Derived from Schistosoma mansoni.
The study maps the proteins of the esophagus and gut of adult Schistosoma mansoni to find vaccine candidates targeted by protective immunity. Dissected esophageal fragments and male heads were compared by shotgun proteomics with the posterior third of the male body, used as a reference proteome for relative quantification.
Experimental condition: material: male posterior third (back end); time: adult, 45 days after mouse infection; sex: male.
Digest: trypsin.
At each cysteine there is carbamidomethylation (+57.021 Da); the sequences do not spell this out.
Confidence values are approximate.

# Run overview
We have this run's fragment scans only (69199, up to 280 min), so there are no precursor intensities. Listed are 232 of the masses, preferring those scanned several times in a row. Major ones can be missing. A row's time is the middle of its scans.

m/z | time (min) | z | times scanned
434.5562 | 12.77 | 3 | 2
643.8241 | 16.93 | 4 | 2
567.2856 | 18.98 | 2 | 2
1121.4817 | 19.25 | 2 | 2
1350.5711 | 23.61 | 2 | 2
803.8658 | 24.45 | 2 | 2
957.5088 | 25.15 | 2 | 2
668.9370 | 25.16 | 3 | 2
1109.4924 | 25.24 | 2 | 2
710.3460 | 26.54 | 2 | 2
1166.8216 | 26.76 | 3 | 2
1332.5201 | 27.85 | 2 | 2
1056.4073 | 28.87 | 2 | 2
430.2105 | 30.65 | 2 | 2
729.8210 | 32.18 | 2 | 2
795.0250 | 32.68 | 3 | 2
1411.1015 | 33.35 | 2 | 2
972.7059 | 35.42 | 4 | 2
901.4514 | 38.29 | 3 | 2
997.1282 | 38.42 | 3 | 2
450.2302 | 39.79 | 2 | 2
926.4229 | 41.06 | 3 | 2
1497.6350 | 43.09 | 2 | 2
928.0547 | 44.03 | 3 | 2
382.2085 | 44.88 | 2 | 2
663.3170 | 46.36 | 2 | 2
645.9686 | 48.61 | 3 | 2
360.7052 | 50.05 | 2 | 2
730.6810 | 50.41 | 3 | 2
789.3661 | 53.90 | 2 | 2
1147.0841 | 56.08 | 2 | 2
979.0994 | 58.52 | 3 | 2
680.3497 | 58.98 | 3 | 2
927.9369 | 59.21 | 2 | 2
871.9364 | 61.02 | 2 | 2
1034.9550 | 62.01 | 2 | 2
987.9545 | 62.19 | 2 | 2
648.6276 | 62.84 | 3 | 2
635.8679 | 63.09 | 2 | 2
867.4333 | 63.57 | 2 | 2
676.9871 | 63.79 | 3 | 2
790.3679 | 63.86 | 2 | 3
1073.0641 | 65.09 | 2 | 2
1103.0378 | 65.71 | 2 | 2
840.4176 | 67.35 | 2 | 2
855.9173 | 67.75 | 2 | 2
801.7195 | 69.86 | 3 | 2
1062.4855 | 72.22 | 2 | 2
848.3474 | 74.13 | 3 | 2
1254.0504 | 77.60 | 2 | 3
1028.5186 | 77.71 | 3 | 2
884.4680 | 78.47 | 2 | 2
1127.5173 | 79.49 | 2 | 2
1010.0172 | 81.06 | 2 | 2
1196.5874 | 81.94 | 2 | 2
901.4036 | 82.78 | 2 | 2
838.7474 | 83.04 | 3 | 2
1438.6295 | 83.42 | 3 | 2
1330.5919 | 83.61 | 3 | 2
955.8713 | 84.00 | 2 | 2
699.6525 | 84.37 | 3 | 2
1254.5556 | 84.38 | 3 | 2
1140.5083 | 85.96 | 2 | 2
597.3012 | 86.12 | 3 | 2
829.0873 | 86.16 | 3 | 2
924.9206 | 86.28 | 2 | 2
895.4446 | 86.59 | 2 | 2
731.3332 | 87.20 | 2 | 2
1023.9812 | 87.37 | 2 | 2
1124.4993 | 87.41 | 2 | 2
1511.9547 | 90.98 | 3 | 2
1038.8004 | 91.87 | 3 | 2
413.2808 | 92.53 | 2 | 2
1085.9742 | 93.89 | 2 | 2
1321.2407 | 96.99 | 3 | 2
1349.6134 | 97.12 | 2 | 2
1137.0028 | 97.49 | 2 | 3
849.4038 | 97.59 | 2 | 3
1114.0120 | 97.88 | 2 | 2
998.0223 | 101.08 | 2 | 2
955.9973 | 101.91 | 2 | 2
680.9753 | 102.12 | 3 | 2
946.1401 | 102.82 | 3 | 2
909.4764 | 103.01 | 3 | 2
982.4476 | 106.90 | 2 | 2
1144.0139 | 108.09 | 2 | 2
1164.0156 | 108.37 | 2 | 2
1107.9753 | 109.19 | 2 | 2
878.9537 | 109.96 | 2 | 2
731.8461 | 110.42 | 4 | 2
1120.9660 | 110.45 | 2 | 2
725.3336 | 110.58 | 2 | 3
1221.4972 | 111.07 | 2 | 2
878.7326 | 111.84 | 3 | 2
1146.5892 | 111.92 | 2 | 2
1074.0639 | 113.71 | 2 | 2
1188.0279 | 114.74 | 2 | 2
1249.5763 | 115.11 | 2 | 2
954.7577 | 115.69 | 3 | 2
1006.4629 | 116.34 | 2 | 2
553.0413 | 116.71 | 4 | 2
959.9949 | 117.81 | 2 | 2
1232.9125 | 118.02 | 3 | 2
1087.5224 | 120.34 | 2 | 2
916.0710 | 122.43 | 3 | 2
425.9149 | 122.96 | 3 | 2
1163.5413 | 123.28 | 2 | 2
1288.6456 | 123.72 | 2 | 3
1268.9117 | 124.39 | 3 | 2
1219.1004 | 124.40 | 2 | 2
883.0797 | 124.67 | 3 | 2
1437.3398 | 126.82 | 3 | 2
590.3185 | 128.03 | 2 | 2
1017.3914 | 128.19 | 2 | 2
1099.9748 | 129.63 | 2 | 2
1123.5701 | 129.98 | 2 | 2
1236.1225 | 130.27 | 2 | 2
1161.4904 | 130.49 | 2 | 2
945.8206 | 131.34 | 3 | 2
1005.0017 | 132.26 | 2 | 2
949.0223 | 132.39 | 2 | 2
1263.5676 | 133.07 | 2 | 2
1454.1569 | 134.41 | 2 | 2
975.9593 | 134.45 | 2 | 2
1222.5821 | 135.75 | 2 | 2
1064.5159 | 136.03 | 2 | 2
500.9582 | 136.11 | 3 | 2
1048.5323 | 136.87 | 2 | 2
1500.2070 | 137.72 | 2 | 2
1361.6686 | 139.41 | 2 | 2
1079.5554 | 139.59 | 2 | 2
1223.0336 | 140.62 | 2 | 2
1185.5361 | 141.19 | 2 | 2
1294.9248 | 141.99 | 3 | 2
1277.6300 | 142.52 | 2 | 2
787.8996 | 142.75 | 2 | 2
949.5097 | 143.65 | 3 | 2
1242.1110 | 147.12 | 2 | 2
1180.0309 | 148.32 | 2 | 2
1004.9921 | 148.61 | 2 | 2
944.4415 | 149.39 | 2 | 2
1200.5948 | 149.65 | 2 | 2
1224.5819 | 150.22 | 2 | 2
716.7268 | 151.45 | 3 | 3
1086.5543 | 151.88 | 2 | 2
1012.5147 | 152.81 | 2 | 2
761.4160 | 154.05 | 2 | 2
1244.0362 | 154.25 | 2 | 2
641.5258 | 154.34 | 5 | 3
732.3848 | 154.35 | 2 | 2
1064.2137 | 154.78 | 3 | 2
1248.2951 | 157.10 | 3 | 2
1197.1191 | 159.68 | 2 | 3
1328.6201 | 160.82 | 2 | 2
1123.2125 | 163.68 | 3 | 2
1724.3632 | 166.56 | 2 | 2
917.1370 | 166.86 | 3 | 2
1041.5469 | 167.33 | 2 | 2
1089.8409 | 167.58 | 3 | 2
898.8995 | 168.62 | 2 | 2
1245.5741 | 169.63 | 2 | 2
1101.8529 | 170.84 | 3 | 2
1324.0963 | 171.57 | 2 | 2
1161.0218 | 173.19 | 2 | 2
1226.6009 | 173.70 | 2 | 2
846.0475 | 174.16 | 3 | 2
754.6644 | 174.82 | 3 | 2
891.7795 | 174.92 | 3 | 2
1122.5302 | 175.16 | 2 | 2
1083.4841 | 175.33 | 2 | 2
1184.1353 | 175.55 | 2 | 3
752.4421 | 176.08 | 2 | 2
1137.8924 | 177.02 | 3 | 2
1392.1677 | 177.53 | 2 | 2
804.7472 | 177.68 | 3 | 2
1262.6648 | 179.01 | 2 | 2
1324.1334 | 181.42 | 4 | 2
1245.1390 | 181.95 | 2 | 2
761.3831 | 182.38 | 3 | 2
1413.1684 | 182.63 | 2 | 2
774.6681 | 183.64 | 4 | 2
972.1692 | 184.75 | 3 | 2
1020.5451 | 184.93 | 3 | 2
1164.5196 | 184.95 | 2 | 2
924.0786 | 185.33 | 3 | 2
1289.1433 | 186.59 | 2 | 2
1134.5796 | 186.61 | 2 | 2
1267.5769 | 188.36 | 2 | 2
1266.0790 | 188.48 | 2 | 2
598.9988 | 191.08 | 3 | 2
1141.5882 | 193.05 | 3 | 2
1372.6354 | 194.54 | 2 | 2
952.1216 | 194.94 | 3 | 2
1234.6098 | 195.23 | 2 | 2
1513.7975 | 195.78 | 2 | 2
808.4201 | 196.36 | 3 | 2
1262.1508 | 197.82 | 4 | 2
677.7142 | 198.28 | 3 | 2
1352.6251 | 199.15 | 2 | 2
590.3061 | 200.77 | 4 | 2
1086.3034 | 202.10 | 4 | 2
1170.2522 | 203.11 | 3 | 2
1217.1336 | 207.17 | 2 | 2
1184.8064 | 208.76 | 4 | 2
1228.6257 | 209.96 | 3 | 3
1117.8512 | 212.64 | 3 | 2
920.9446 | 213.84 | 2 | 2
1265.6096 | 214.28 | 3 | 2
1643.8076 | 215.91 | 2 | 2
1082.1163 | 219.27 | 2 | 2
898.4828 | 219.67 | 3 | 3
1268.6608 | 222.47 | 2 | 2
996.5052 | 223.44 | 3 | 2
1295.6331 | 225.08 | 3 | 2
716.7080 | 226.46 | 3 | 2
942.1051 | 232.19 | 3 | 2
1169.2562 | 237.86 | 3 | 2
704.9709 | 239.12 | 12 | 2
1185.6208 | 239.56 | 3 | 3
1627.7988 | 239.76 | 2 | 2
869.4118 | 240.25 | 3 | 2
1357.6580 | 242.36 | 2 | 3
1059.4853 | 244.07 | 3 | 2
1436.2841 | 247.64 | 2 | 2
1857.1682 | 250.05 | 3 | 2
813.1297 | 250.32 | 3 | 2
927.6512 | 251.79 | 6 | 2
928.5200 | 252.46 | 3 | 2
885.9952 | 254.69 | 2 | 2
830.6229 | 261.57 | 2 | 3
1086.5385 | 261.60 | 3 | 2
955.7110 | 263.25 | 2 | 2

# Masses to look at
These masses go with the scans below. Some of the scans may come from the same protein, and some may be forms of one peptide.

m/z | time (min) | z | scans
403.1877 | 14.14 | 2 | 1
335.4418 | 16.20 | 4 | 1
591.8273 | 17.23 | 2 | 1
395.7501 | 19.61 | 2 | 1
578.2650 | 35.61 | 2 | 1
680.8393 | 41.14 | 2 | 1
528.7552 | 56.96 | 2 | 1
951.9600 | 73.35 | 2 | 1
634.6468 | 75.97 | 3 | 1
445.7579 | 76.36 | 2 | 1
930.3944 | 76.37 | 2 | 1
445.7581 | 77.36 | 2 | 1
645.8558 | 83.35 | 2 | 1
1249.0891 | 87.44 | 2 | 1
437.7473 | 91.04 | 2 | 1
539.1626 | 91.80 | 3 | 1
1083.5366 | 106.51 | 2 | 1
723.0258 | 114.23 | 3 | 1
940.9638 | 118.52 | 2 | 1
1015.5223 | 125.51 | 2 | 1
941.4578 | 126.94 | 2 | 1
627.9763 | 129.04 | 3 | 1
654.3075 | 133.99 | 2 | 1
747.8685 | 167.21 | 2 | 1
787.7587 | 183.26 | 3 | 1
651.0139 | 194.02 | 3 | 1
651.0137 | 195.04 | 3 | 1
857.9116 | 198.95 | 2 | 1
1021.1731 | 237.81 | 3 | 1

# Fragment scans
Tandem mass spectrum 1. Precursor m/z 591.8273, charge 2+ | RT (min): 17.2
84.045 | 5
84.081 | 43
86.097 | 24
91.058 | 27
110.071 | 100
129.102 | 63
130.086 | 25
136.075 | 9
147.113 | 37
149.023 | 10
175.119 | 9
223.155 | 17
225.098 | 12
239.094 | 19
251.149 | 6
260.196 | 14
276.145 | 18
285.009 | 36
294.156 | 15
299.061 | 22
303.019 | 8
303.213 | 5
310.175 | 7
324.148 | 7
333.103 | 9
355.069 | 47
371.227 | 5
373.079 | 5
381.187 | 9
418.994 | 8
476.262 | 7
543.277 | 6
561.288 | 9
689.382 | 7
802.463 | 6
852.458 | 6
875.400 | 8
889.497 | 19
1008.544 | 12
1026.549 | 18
Annotation: immonium E-H2O at 84.045, immonium K-NH3 at 84.081, immonium L/I at 86.097, immonium H at 110.071, a2 at 129.102, y1-NH3 at 130.086, y1 at 147.113, int. HS at 225.098, y2 at 260.196, b3-H2O at 276.145, b3 at 294.156, y3-H2O at 371.227, b4 at 381.187, b5-H2O at 476.262, y5-H2O at 543.277, y5 at 561.288, y6 at 689.382, y7 at 802.463, y8 at 889.497, y9-H2O at 1008.544, y9 at 1026.549
Putative peptide: GVHSLKGDELK
How sure: 99%

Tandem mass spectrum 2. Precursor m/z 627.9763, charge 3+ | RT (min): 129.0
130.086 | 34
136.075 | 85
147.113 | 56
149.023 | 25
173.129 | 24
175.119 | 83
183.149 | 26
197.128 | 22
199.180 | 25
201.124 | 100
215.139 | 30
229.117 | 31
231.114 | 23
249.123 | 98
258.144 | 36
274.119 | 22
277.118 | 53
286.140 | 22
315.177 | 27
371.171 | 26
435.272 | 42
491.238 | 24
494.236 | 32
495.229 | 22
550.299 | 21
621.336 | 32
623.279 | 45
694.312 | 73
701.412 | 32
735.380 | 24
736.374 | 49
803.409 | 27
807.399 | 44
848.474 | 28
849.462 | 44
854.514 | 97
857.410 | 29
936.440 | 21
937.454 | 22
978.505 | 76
Annotation: y1-NH3 at 130.086, y1 at 147.113, y2-H2O at 258.144, y7 at 803.409
Putative peptide: LQNEVDHLEDDLLAEK isolated at M+1
How sure: 20%
Close rivals: LQN[Deamidated]EVDHLEDDLLAEK (confidence 20%); LQ[Deamidated]NEVDHLEDDLLAEK (confidence 15%)

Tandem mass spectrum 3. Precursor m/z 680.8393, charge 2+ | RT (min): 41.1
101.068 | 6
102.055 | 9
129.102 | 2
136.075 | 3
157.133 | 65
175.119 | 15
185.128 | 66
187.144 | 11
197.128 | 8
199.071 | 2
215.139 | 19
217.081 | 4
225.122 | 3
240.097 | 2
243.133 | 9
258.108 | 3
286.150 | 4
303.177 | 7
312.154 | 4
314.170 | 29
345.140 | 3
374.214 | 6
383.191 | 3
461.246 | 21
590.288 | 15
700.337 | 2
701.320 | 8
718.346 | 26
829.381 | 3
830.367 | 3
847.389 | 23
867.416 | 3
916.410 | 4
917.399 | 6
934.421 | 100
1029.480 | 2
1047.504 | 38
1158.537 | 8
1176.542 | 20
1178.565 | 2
Annotation: immonium E at 102.055, a2 at 157.133, y1 at 175.119, b2 at 185.128, int. SE-H2O at 199.071, int. LE-CO at 215.139, int. SE at 217.081, int. LE-H2O at 225.122, int. EQ-H2O at 240.097, int. LE at 243.133, int. EQ at 258.108, y2-NH3 at 286.150, y2 at 303.177, b3 at 314.170, int. SEQ at 345.140, y3 at 374.214, y4 at 461.246, y5 at 590.288, y6-H2O at 700.337, y6-NH3 at 701.320, y6 at 718.346, y7-H2O at 829.381, y7-NH3 at 830.367, y7 at 847.389, y8-H2O at 916.410, y8-NH3 at 917.399, y8 at 934.421, y9 at 1047.504, y10-H2O at 1158.537, y10 at 1176.542
Putative peptide: ALEISEQESAQR
How sure: 99%

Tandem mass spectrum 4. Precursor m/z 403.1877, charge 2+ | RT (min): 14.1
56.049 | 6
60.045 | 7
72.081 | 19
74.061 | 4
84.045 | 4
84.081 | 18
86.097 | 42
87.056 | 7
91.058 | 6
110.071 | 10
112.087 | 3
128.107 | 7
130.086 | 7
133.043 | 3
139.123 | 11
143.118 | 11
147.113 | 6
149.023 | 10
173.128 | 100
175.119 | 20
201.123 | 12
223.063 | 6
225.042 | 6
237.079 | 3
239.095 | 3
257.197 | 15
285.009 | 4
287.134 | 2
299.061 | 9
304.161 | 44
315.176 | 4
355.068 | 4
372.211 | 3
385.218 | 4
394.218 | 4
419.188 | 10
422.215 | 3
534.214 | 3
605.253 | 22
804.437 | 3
Annotation: a1 at 60.045, immonium E-H2O at 84.045, immonium L/I at 86.097, immonium R-NH3 at 112.087, a2 at 173.128, y1 at 175.119, b2 at 201.123, y2-NH3 at 287.134, y2 at 304.161, y3 at 419.188, y4 at 534.214, y5 at 605.253
Putative peptide: SIADDER
How sure: 99%

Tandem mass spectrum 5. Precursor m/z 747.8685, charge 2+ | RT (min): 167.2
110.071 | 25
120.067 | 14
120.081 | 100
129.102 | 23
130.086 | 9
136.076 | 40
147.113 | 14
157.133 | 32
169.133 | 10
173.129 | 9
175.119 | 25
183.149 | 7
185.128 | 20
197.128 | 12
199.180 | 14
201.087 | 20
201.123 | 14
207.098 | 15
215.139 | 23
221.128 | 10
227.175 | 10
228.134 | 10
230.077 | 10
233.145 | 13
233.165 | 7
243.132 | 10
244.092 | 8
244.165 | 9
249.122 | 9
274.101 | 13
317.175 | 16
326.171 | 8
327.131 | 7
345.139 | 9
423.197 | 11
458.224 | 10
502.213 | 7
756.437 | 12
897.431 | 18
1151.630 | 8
Annotation: y1 at 120.067, immonium F at 120.081, a2 at 157.133, b2 at 185.128, y2-H2O at 215.139, y2 at 233.145, a3 at 244.165, int. SGE at 274.101, int. DQT-H2O at 327.131, int. DQT at 345.139, b5 at 458.224, b9-H2O at 897.431
Putative peptide: ALSGELDQTFAELT
How sure: 80%

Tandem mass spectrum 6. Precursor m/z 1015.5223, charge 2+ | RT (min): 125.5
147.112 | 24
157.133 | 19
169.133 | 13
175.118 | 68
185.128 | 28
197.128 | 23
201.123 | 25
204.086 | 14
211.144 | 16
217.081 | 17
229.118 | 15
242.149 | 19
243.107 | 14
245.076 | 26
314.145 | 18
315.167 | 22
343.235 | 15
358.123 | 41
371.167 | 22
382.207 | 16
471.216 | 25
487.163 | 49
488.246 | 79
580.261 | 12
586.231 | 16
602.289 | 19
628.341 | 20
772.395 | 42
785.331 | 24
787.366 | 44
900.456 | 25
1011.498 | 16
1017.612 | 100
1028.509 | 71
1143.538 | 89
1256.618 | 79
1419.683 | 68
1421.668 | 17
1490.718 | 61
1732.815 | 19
Annotation: a2 at 157.133, y1 at 175.118, b2 at 185.128, int. LD-CO at 201.123, int. SE at 217.081, int. LD at 229.118, int. QL at 242.149, int. GGQ at 243.107, int. GGQA at 314.145, y4-NH3 at 471.216, y4 at 488.246, y5 at 602.289, y7 at 787.366, y8 at 900.456, y9 at 1028.509, y10 at 1143.538, y11 at 1256.618, y12 at 1419.683, y13 at 1490.718, y16 at 1732.815
Putative peptide: ALLGGQAYLDQLNANPSER
How sure: 99%

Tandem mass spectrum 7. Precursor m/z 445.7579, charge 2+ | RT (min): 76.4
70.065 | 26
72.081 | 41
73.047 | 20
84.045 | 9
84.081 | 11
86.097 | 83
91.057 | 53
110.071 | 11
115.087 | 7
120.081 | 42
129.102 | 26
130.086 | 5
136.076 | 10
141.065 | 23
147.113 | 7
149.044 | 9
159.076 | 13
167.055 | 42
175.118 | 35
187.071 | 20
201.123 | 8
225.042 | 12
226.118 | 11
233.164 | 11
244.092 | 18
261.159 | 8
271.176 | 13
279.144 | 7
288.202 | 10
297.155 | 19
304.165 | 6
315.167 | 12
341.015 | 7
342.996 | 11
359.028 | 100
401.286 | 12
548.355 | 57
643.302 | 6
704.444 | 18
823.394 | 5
Annotation: immonium V at 72.081, immonium L/I at 86.097, immonium F at 120.081, a2 at 159.076, y1 at 175.118, b2 at 187.071, int. FI-CO at 233.164, b3 at 244.092, int. FI at 261.159, y2-NH3 at 271.176, y2 at 288.202, int. GVF at 304.165, y3 at 401.286, y4 at 548.355, y6 at 704.444
Putative peptide: ADGVFIIR
How sure: 99%

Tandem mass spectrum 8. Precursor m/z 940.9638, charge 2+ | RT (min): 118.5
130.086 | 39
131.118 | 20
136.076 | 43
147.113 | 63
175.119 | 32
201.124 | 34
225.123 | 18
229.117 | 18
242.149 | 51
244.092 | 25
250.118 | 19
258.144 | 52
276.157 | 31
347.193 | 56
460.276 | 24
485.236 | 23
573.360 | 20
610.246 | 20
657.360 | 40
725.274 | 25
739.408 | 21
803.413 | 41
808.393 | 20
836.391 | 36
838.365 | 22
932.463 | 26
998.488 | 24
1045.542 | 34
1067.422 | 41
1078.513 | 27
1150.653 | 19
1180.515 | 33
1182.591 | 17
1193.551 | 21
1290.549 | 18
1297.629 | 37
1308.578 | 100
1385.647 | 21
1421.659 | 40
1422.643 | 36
Annotation: y1-NH3 at 130.086, y1 at 147.113, int. EV-CO at 201.124, b2-NH3 at 225.123, int. EV at 229.117, b2 at 242.149, int. NE at 244.092, y2-H2O at 258.144, y2 at 276.157, y3 at 347.193, y4 at 460.276, b4 at 485.236, y5 at 573.360, y7 at 803.413, a7 at 808.393, b7 at 836.391, y8 at 932.463, y9 at 1045.542, b9 at 1078.513, y10 at 1182.591, b10 at 1193.551, b11-H2O at 1290.549, y11 at 1297.629, b11 at 1308.578, b12 at 1421.659
Putative peptide: LQNEVDHLEDDLLAEK
How sure: 99%

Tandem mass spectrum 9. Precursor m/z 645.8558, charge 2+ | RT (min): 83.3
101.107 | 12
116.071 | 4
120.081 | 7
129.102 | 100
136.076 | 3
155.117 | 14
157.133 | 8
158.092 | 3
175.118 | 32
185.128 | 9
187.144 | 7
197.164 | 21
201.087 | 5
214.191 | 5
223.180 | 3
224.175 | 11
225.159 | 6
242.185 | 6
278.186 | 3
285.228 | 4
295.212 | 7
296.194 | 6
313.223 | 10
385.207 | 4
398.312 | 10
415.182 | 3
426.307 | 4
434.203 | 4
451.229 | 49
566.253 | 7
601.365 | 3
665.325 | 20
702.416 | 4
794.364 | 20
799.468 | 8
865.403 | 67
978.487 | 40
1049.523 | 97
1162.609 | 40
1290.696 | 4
Annotation: a1 at 101.107, immonium F at 120.081, int. LA-CO at 157.133, y1-NH3 at 158.092, y1 at 175.118, int. LA at 185.128, int. AE at 201.087, a2 at 214.191, b2-H2O at 224.175, b2-NH3 at 225.159, b2 at 242.185, a3 at 285.228, b3-H2O at 295.212, b3-NH3 at 296.194, b3 at 313.223, int. AIAE at 385.207, a4 at 398.312, int. AEVD at 415.182, b4 at 426.307, y3-NH3 at 434.203, y3 at 451.229, y4 at 566.253, y5 at 665.325, y6 at 794.364, y7 at 865.403, y8 at 978.487, y9 at 1049.523, y10 at 1162.609, prec at 1290.696
Putative peptide: KLAIAEVDFER
How sure: 99%

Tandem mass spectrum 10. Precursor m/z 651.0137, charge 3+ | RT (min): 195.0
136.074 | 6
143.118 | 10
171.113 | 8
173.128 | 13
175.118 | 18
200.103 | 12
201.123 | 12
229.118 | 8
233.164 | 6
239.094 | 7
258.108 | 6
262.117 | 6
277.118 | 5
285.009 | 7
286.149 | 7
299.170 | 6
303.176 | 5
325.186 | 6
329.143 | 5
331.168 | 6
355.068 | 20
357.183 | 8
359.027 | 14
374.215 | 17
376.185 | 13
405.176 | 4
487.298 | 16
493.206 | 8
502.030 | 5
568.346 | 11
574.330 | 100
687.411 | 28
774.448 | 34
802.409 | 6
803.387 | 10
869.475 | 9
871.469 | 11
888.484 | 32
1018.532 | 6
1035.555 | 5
Annotation: a2 at 143.118, b2 at 171.113, int. SI-CO at 173.128, y1 at 175.118, int. AQ at 200.103, int. SI at 201.123, int. ID at 229.118, int. QE at 258.108, int. FN at 262.117, int. EF at 277.118, y2-NH3 at 286.149, b3 at 299.170, y2 at 303.176, int. AQE at 329.143, y3-NH3 at 357.183, y3 at 374.215, int. FID at 376.185, int. QEF at 405.176, y4 at 487.298, y5 at 574.330, y6 at 687.411, y7 at 774.448, b7 at 803.387, y8-NH3 at 871.469, y8 at 888.484, y9-NH3 at 1018.532, y9 at 1035.555
Putative peptide: VAQEFIDLFNSISLAQR
How sure: 99%

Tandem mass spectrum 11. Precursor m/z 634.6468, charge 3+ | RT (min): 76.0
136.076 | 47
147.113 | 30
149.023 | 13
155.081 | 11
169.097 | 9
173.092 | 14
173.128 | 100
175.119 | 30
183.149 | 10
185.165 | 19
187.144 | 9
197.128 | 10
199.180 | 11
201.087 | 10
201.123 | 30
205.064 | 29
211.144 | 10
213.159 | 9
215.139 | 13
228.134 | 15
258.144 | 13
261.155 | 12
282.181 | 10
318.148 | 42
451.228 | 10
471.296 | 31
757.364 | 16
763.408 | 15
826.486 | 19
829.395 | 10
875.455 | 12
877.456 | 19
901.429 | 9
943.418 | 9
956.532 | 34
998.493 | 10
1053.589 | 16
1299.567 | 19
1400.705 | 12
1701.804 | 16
Against scan 4, the neutral mass is about 1096.56 Da heavier. Shared peaks include that scan's b2. Shifted by that mass: that scan's y2 to 1400.705 (y11 here), y5 to 1701.804 (y14 here).
Annotation: y1 at 147.113, a2 at 173.128, b2 at 201.123, y2-NH3 at 258.144, y11 at 1400.705, y14 at 1701.804
Putative peptide: SIADDERLNQLEDQQK
How sure: 60%

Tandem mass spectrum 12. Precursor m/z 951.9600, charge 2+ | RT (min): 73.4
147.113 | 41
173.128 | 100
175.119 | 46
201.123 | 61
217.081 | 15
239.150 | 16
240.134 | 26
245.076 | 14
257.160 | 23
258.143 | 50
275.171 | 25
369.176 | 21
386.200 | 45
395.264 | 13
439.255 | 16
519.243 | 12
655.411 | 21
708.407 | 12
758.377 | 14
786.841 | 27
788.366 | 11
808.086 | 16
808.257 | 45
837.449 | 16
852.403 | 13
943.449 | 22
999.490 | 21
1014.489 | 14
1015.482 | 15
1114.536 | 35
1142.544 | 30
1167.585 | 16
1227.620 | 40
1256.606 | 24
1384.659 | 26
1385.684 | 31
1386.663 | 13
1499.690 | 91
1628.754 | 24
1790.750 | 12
Annotation: y1 at 147.113, a2 at 173.128, b2 at 201.123, int. DE-CO at 217.081, int. DE at 245.076, y2-H2O at 257.160, y2-NH3 at 258.143, y2 at 275.171, b4-H2O at 369.176, y3-H2O at 386.200, y4 at 519.243, prec-NH3++ at 943.449, b9 at 1014.489, b10 at 1142.544, b12 at 1384.659, b13 at 1499.690, b14 at 1628.754
Putative peptide: SIADDERLNQLEDQ[Deamidated]QK
How sure: 50%
Close rivals: SIADDERLNQLEDQQK isolated at M+1 (confidence 35%)

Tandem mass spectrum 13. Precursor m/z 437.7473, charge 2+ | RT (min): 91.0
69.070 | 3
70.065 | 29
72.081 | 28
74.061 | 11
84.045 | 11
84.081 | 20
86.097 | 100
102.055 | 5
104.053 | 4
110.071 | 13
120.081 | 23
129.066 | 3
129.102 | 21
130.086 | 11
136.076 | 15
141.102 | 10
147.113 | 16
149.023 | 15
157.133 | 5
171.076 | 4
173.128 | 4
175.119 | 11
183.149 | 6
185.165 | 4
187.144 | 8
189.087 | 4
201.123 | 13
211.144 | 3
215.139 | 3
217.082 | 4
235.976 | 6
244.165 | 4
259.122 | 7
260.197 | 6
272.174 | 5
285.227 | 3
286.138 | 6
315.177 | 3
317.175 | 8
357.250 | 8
Annotation: a1 at 74.061, immonium K-NH3 at 84.081, immonium L/I at 86.097, y1-H2O at 129.102, y1-NH3 at 130.086, y1 at 147.113, a2 at 189.087, b2 at 217.082, y2 at 260.197, int. DIG at 286.138
Putative peptide: TDIGDLLK
How sure: 55%
Close rivals: SESPTLLK (confidence 5%)

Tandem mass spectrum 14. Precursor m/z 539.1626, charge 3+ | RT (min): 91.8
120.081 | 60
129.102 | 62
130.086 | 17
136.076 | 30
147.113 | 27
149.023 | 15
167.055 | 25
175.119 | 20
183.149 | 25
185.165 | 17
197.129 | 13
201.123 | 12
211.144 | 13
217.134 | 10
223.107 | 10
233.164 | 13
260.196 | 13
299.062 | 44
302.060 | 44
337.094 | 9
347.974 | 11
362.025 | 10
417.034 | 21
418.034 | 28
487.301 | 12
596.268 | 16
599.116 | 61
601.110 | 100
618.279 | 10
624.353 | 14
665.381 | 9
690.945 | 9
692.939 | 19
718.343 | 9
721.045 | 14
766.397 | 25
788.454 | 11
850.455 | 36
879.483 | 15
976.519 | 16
Annotation: no ion series assigned
Putative peptide: not identified

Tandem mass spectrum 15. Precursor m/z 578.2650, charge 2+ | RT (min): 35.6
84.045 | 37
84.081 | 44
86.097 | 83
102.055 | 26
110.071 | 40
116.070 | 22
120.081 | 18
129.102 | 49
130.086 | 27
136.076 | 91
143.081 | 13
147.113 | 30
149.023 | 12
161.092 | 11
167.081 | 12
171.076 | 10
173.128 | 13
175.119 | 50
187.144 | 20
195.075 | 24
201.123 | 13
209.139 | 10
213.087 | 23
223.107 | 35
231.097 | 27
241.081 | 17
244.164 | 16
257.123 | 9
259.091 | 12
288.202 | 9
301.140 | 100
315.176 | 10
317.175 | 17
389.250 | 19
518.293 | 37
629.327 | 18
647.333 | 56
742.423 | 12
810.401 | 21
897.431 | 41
Annotation: immonium E-H2O at 84.045, immonium L/I at 86.097, a1 at 102.055, immonium Y at 136.076, y1 at 175.119, a2 at 231.097, b2-H2O at 241.081, b2 at 259.091, y2 at 288.202, y3 at 389.250, y4 at 518.293, y5-H2O at 629.327, y5 at 647.333, y6 at 810.401, y7 at 897.431
Putative peptide: EESYEETIR
How sure: 90%

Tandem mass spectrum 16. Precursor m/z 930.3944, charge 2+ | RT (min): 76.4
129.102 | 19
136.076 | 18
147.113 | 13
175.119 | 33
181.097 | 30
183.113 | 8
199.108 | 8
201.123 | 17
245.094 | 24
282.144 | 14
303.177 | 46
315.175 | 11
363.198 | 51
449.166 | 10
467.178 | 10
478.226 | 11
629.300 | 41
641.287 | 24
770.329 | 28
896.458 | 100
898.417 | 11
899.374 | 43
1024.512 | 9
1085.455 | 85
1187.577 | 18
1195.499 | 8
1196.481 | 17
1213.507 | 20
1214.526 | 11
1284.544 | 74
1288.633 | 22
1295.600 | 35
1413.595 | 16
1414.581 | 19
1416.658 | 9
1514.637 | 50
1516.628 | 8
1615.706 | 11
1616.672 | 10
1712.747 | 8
Annotation: immonium Y at 136.076, y1 at 175.119, b2-CH4SO at 181.097, int. PT at 199.108, b2 at 245.094, b3-CH4SO at 282.144, y3 at 363.198, int. YDST at 467.178, y4 at 478.226, y5 at 641.287, y6 at 770.329, y7 at 899.374, y8 at 1085.455, y9-H2O at 1195.499, y9-NH3 at 1196.481, y9 at 1213.507, y10 at 1284.544, y11 at 1413.595, y12 at 1514.637, y13 at 1615.706, y14 at 1712.747
Putative peptide: M[Oxidation]PTTEAQWEEYDSTR
How sure: 99%
Apparently also in the isolation window: VTVGSGATYQPGLPNDQR/2 at m/z 930.47, with b2 at 201.123, y2 at 303.177, y5 at 629.300, y8 at 896.458, y9 at 1024.512, y10 at 1187.577, y11 at 1288.633

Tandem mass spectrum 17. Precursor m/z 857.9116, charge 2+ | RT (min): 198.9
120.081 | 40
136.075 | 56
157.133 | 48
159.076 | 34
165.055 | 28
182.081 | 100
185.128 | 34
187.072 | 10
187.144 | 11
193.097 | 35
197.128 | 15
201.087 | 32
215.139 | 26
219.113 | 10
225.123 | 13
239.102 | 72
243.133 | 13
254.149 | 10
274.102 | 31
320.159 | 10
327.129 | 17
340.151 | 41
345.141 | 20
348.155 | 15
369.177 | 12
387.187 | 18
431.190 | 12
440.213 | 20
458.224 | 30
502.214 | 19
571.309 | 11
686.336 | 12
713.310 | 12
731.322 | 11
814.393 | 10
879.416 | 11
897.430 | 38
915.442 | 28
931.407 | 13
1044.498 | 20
Annotation: immonium F at 120.081, immonium Y at 136.075, a2 at 157.133, int. TG at 159.076, y1 at 182.081, b2 at 185.128, int. GE at 187.072, int. LT-CO at 187.144, int. LT-H2O at 197.128, int. AE at 201.087, int. LT at 215.139, int. FA at 219.113, int. EL-H2O at 225.123, y2 at 239.102, int. EL at 243.133, b3-H2O at 254.149, int. SGE at 274.102, int. TFA at 320.159, int. DQT-H2O at 327.129, y3 at 340.151, int. DQT at 345.141, int. FAE at 348.155, int. LSGE at 387.187, b5-H2O at 440.213, b5 at 458.224, b6 at 571.309, b7 at 686.336, b8 at 814.393, b9-H2O at 897.430, b9 at 915.442, b10-H2O at 1044.498
Putative peptide: ALSGELDQTFAELTGY
How sure: 99%

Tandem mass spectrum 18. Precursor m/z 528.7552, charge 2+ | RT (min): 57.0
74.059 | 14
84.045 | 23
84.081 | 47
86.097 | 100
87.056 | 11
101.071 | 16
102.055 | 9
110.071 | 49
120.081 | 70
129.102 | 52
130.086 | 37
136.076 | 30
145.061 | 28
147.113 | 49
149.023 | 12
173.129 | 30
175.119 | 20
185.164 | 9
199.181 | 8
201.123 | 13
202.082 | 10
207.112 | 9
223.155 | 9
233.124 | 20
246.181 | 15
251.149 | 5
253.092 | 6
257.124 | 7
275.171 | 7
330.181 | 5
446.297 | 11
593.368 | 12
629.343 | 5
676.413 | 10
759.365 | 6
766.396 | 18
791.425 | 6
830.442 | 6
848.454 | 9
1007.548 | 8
Annotation: immonium K-NH3 at 84.081, immonium L/I at 86.097, immonium F at 120.081, y1-H2O at 129.102, y1-NH3 at 130.086, b2 at 145.061, y1 at 147.113, int. SL-CO at 173.129, int. SL at 201.123, b3 at 202.082, y2 at 246.181, y4 at 446.297, y5 at 593.368, y7-CH4SO at 791.425, y8-CH4SO at 848.454
Putative peptide: SGGDM[Oxidation]FSLVK
How sure: 99%

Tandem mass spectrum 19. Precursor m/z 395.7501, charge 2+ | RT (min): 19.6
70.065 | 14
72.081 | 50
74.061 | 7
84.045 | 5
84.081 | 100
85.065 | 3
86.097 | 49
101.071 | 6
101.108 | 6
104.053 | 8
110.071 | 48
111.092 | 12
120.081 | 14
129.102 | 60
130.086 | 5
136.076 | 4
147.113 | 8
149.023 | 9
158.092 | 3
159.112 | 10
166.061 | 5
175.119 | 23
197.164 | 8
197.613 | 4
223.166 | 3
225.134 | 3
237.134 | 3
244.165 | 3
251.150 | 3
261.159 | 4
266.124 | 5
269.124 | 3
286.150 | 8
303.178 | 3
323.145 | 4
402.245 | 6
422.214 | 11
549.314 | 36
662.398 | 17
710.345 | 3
Annotation: immonium V at 72.081, immonium K-NH3 at 84.081, immonium L/I at 86.097, a1 at 101.108, immonium F at 120.081, y1-NH3 at 158.092, y1 at 175.119, y6 at 662.398
Putative peptide: KGFVAIR
How sure: 85%

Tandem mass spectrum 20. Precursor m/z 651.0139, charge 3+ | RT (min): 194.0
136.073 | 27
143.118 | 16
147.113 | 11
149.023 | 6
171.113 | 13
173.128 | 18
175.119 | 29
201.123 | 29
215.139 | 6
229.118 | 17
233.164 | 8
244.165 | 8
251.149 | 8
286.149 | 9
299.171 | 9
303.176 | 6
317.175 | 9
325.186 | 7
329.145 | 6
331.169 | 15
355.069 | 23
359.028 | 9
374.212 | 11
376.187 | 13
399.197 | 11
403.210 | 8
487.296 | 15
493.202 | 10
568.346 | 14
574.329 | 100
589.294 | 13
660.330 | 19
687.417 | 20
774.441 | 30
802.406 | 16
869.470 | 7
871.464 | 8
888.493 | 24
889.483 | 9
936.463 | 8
The same precursor as scan 10. Shared peaks include scan 10's y1, y2, y3, y4, y5, y6, y7 and y8.
Annotation: a2 at 143.118, b2 at 171.113, int. SI-CO at 173.128, y1 at 175.119, int. SI at 201.123, int. ID at 229.118, y2-NH3 at 286.149, b3 at 299.171, y2 at 303.176, int. AQE at 329.145, y3 at 374.212, int. FID at 376.187, y4 at 487.296, y5 at 574.329, y6 at 687.417, y7 at 774.441, y8-NH3 at 871.464, y8 at 888.493
Putative peptide: VAQEFIDLFNSISLAQR
How sure: 99%

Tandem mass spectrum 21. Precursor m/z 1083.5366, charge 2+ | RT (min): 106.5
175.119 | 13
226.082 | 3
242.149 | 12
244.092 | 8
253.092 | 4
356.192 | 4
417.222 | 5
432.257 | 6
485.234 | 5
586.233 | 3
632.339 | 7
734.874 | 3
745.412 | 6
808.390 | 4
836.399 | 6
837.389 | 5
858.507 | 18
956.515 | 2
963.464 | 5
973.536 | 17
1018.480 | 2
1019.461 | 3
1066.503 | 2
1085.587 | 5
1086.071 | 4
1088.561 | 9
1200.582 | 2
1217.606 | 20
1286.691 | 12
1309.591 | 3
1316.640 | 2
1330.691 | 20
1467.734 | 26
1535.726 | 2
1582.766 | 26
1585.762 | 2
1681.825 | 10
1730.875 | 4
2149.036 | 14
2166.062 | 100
Against scan 8, the neutral mass is about 285.15 Da heavier. Shared peaks include scan 8's b2, b4 and b7. Shifted by that mass: that scan's y1 to 432.257 (y3 here), y3 to 632.339 (y5 here), y4 to 745.412 (y6 here), y5 to 858.507 (y7 here), y7 to 1088.561 (y9 here).
Annotation: y1 at 175.119, int. NE-H2O at 226.082, b2 at 242.149, int. NE at 244.092, int. DH at 253.092, b3 at 356.192, y3 at 432.257, b4 at 485.234, y5 at 632.339, y6 at 745.412, a7 at 808.390, b7 at 836.399, y7 at 858.507, y8-NH3 at 956.515, y8 at 973.536, y17-NH3++ at 1018.480, y9 at 1088.561, y10-NH3 at 1200.582, y10 at 1217.606, y11 at 1330.691, y12 at 1467.734, y13 at 1582.766, y14 at 1681.825, prec at 2166.062
Putative peptide: LQNEVDHLEDDLLAEKER
How sure: 99%

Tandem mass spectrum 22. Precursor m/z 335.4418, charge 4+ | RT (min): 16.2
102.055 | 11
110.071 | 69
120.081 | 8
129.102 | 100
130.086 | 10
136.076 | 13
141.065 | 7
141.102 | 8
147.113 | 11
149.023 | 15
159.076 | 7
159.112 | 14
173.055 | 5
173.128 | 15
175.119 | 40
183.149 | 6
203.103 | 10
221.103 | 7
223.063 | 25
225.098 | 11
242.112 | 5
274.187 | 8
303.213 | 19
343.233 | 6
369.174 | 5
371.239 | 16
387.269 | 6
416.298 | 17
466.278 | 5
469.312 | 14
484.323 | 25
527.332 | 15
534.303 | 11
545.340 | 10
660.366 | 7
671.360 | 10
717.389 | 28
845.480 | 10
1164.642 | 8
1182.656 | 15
Against scan 1, the neutral mass is about 156.10 Da heavier. Shifted by that mass: scan 1's y1 to 303.213 (y2 here), y2 to 416.298 (y3 here), y5 to 717.389 (y6 here), y6 to 845.480 (y7 here), y9 to 1182.656 (y10 here).
Annotation: immonium E at 102.055, immonium H at 110.071, a2 at 129.102, int. GD at 173.055, y1 at 175.119, int. HS at 225.098, y2 at 303.213, y3 at 416.298, int. HSLK at 466.278, y4-H2O at 527.332, y4 at 545.340, y5 at 660.366, y6 at 717.389, y7 at 845.480, b11 at 1164.642, y10 at 1182.656
Putative peptide: GVHSLKGDELKR
How sure: 99%

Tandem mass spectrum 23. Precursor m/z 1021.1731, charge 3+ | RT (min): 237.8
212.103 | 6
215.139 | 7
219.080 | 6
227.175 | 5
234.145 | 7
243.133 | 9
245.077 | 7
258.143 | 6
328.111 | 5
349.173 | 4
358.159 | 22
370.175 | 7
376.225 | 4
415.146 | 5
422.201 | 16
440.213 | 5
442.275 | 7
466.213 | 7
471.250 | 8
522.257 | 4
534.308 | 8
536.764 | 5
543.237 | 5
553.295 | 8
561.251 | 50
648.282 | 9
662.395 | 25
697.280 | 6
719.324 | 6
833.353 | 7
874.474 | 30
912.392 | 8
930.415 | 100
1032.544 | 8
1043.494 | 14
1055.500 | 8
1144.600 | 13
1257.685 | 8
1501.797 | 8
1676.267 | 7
Annotation: no ion series assigned
Putative peptide: no confident match

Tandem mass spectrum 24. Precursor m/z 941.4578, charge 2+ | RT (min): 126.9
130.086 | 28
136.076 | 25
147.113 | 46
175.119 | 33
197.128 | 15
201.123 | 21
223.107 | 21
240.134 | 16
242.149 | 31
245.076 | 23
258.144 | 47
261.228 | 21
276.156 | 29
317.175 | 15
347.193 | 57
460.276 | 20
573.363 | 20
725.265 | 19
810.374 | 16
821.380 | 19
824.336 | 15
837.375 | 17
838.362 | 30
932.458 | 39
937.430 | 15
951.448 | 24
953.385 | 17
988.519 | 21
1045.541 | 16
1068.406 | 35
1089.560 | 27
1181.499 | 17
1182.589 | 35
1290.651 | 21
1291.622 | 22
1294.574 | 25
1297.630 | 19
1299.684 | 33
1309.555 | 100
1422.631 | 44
Against scan 8, the neutral mass is about 0.99 Da heavier. The peaks in common include that scan's y2, y3, y4, y5, y8, y9, y10 and y11. Shifted by that mass: that scan's b7 to 837.375, b11 to 1309.555, b12 to 1422.631.
Annotation: y1-NH3 at 130.086, y1 at 147.113, b2 at 242.149, int. N[Deamidated]E at 245.076, y2-H2O at 258.144, y2 at 276.156, y3 at 347.193, y4 at 460.276, y5 at 573.363, b7 at 837.375, y8 at 932.458, y9 at 1045.541, y10 at 1182.589, y11 at 1297.630, b11 at 1309.555, b12 at 1422.631
Putative peptide: LQN[Deamidated]EVDHLEDDLLAEK
How sure: 95%

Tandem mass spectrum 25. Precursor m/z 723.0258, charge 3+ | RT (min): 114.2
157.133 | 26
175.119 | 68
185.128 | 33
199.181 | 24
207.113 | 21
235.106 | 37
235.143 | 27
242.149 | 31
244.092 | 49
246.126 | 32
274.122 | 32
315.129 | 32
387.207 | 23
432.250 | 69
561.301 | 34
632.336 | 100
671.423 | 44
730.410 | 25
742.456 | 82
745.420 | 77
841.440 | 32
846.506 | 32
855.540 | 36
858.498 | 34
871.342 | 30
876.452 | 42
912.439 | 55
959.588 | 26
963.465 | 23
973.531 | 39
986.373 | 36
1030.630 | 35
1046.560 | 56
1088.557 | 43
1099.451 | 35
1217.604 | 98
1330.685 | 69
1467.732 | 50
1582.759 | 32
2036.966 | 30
Against scan 21, the neutral mass is about 1.00 Da heavier. Shared peaks include that scan's y6, y7, y8, y9, y10, y11, y12 and y13.
Annotation: int. LA-CO at 157.133, y1 at 175.119, int. LA at 185.128, b2 at 242.149, int. QN[Deamidated] at 244.092, y3 at 432.250, y4 at 561.301, y5 at 632.336, y6 at 745.420, y7 at 858.498, y16++ at 963.465, y8 at 973.531, y9 at 1088.557, y10 at 1217.604, y11 at 1330.685, y12 at 1467.732, y13 at 1582.759, y17-NH3 at 2036.966
Putative peptide: LQN[Deamidated]EVDHLEDDLLAEKER
How sure: 70%
Close rivals: LQNEVDHLEDDLLAEKER isolated at M+1 (confidence 25%)

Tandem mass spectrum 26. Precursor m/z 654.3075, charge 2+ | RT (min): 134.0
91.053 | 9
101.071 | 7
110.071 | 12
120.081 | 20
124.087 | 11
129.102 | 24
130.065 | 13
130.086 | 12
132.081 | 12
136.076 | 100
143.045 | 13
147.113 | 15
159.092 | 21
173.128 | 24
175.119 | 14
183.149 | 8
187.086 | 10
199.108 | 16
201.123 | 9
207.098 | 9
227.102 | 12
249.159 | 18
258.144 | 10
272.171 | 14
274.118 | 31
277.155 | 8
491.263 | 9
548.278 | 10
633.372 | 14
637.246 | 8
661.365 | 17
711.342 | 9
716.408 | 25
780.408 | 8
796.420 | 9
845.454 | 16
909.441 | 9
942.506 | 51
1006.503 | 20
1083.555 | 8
Annotation: immonium F at 120.081, immonium W at 159.092, y1 at 175.119, y2 at 272.171, a2 at 274.118, y6-CH4SO at 716.408, y6 at 780.408, y7-CH4SO at 845.454, y7 at 909.441, y8-CH4SO at 942.506, y8 at 1006.503
Putative peptide: DWPETM[Oxidation]LFPR
How sure: 98%

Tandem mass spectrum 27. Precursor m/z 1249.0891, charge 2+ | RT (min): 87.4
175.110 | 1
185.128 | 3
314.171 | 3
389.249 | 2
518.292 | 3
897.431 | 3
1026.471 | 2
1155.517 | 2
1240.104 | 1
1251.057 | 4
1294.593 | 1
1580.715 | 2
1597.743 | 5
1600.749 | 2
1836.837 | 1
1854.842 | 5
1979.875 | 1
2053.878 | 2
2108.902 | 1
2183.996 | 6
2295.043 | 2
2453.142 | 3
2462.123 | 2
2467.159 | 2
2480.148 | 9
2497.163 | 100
Relative to scan 3, the neutral mass is about 1136.50 Da heavier. Recurring here: scan 3's b2 and b3. Shifted by that mass: scan 3's y4 to 1597.743 (y13 here), y6 to 1854.842 (y15 here), y9 to 2183.996 (y18 here).
Annotation: b2 at 185.128, b3 at 314.171, y3 at 389.249, y4 at 518.292, y7 at 897.431, y8 at 1026.471, y9 at 1155.517, y10-NH3 at 1294.593, y13-NH3 at 1580.715, y13 at 1597.743, b14 at 1600.749, y15-H2O at 1836.837, y15 at 1854.842, b17 at 1979.875, y17-NH3 at 2053.878, b18 at 2108.902, y18 at 2183.996, y19-H2O at 2295.043, prec at 2497.163
Putative peptide: ALEISEQESAQREESYEETIR
How sure: 90%

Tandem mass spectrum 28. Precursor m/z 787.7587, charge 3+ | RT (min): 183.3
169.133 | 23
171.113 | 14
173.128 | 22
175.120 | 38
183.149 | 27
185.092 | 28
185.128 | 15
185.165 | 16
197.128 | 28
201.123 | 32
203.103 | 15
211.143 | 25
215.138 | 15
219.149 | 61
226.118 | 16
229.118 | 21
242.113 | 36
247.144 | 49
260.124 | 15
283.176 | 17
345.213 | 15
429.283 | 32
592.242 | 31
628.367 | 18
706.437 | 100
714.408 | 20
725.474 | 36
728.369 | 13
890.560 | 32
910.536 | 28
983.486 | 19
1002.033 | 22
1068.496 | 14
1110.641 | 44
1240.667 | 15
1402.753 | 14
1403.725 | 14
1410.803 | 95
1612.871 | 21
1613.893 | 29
Annotation: y1 at 175.120, a2 at 219.149, b2 at 247.144, y7 at 725.474, y13 at 1410.803
Putative peptide: VFIPQDNHPDINFVGLLIGPR
How sure: 60%

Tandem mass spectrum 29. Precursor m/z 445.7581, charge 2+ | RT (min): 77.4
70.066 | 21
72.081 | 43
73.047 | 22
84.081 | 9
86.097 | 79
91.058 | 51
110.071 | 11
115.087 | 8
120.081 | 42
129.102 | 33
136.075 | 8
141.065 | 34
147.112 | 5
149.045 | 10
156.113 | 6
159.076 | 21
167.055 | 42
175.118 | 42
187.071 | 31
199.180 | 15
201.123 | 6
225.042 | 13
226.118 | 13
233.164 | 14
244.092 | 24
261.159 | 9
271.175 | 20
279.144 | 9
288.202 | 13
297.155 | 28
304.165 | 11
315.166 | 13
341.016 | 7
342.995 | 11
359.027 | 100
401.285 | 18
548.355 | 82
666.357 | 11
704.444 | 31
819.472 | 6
The same precursor as scan 7. The peaks in common include that scan's b2, b3, y1, y2, y3, y4 and y6.
Annotation: immonium V at 72.081, immonium L/I at 86.097, immonium F at 120.081, a2 at 159.076, y1 at 175.118, b2 at 187.071, int. FI-CO at 233.164, b3 at 244.092, int. FI at 261.159, y2-NH3 at 271.175, y2 at 288.202, int. GVF at 304.165, y3 at 401.285, y4 at 548.355, y6 at 704.444, y7 at 819.472
Putative peptide: ADGVFIIR
How sure: 99%

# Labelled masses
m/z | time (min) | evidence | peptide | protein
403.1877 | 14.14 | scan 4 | SIADDER | Tropomyosin-1 (P42637)
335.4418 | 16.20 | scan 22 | GVHSLKGDELKR | inx
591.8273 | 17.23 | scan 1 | GVHSLKGDELK | inx
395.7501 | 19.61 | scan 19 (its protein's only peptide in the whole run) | KGFVAIR | ZP domain-containing protein (A0A5K4F1C8) (rests on one peptide)
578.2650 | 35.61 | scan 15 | EESYEETIR | Tropomyosin-1 (P42637)
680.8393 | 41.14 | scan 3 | ALEISEQESAQR | Tropomyosin-1 (P42637)
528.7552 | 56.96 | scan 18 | SGGDM[Oxidation]FSLVK | inx
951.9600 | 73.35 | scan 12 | SIADDERLNQLEDQ[Deamidated]QK (uncertain) | Tropomyosin-1 (P42637)
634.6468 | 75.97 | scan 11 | SIADDERLNQLEDQQK (uncertain) | Tropomyosin-1 (P42637), if the peptide is right
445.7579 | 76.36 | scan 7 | ADGVFIIR | inx
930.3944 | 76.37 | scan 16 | M[Oxidation]PTTEAQWEEYDSTR | inx
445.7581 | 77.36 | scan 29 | ADGVFIIR | inx
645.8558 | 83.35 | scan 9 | KLAIAEVDFER | Tropomyosin-1 (P42637)
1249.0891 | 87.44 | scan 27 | ALEISEQESAQREESYEETIR | Tropomyosin-1 (P42637)
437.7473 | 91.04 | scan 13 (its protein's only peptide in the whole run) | TDIGDLLK (uncertain) | Uncharacterized protein (A0A5K4EET2), if the peptide is right (rests on one peptide)
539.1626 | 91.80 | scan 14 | unknown | -
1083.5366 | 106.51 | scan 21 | LQNEVDHLEDDLLAEKER | Tropomyosin-1 (P42637)
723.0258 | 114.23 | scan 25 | LQN[Deamidated]EVDHLEDDLLAEKER (uncertain) | Tropomyosin-1 (P42637)
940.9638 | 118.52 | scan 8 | LQNEVDHLEDDLLAEK | Tropomyosin-1 (P42637)
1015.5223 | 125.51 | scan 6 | ALLGGQAYLDQLNANPSER | Branchpoint-bridging protein (G4VNH1)
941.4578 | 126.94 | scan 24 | LQN[Deamidated]EVDHLEDDLLAEK | Tropomyosin-1 (P42637)
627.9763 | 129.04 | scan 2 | LQNEVDHLEDDLLAEK isolated at M+1 (only a guess) | Tropomyosin-1 (P42637), if the peptide is right
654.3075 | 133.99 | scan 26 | DWPETM[Oxidation]LFPR | inx
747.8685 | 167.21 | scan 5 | ALSGELDQTFAELT (uncertain) | Tropomyosin-1 (P42637), if the peptide is right
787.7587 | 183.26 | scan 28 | VFIPQDNHPDINFVGLLIGPR (uncertain) | Branchpoint-bridging protein (G4VNH1), if the peptide is right
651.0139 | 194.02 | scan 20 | VAQEFIDLFNSISLAQR | inx
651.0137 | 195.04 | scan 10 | VAQEFIDLFNSISLAQR | inx
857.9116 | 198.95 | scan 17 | ALSGELDQTFAELTGY | Tropomyosin-1 (P42637)
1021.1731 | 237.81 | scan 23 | unknown | -

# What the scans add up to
- Scans 1, 7, 10, 16, 18, 20, 22, 26 and 29: 7 peptides of Innexin (inx, A0A3Q0KNK2). These scans cover residues 2-18, 88-102, 136-145, 287-296, 373-384 and 397-404 of its 453 residues.
- Scans 3, 4, 8, 9, 12, 15, 17, 21, 24, 25 and 27: 9 peptides of Tropomyosin-1 (P42637). These scans cover residues 134-149, 168-178, 206-226, 249-266 and 269-284 of its 284 residues. Scans 2, 5 and 11 may belong here too.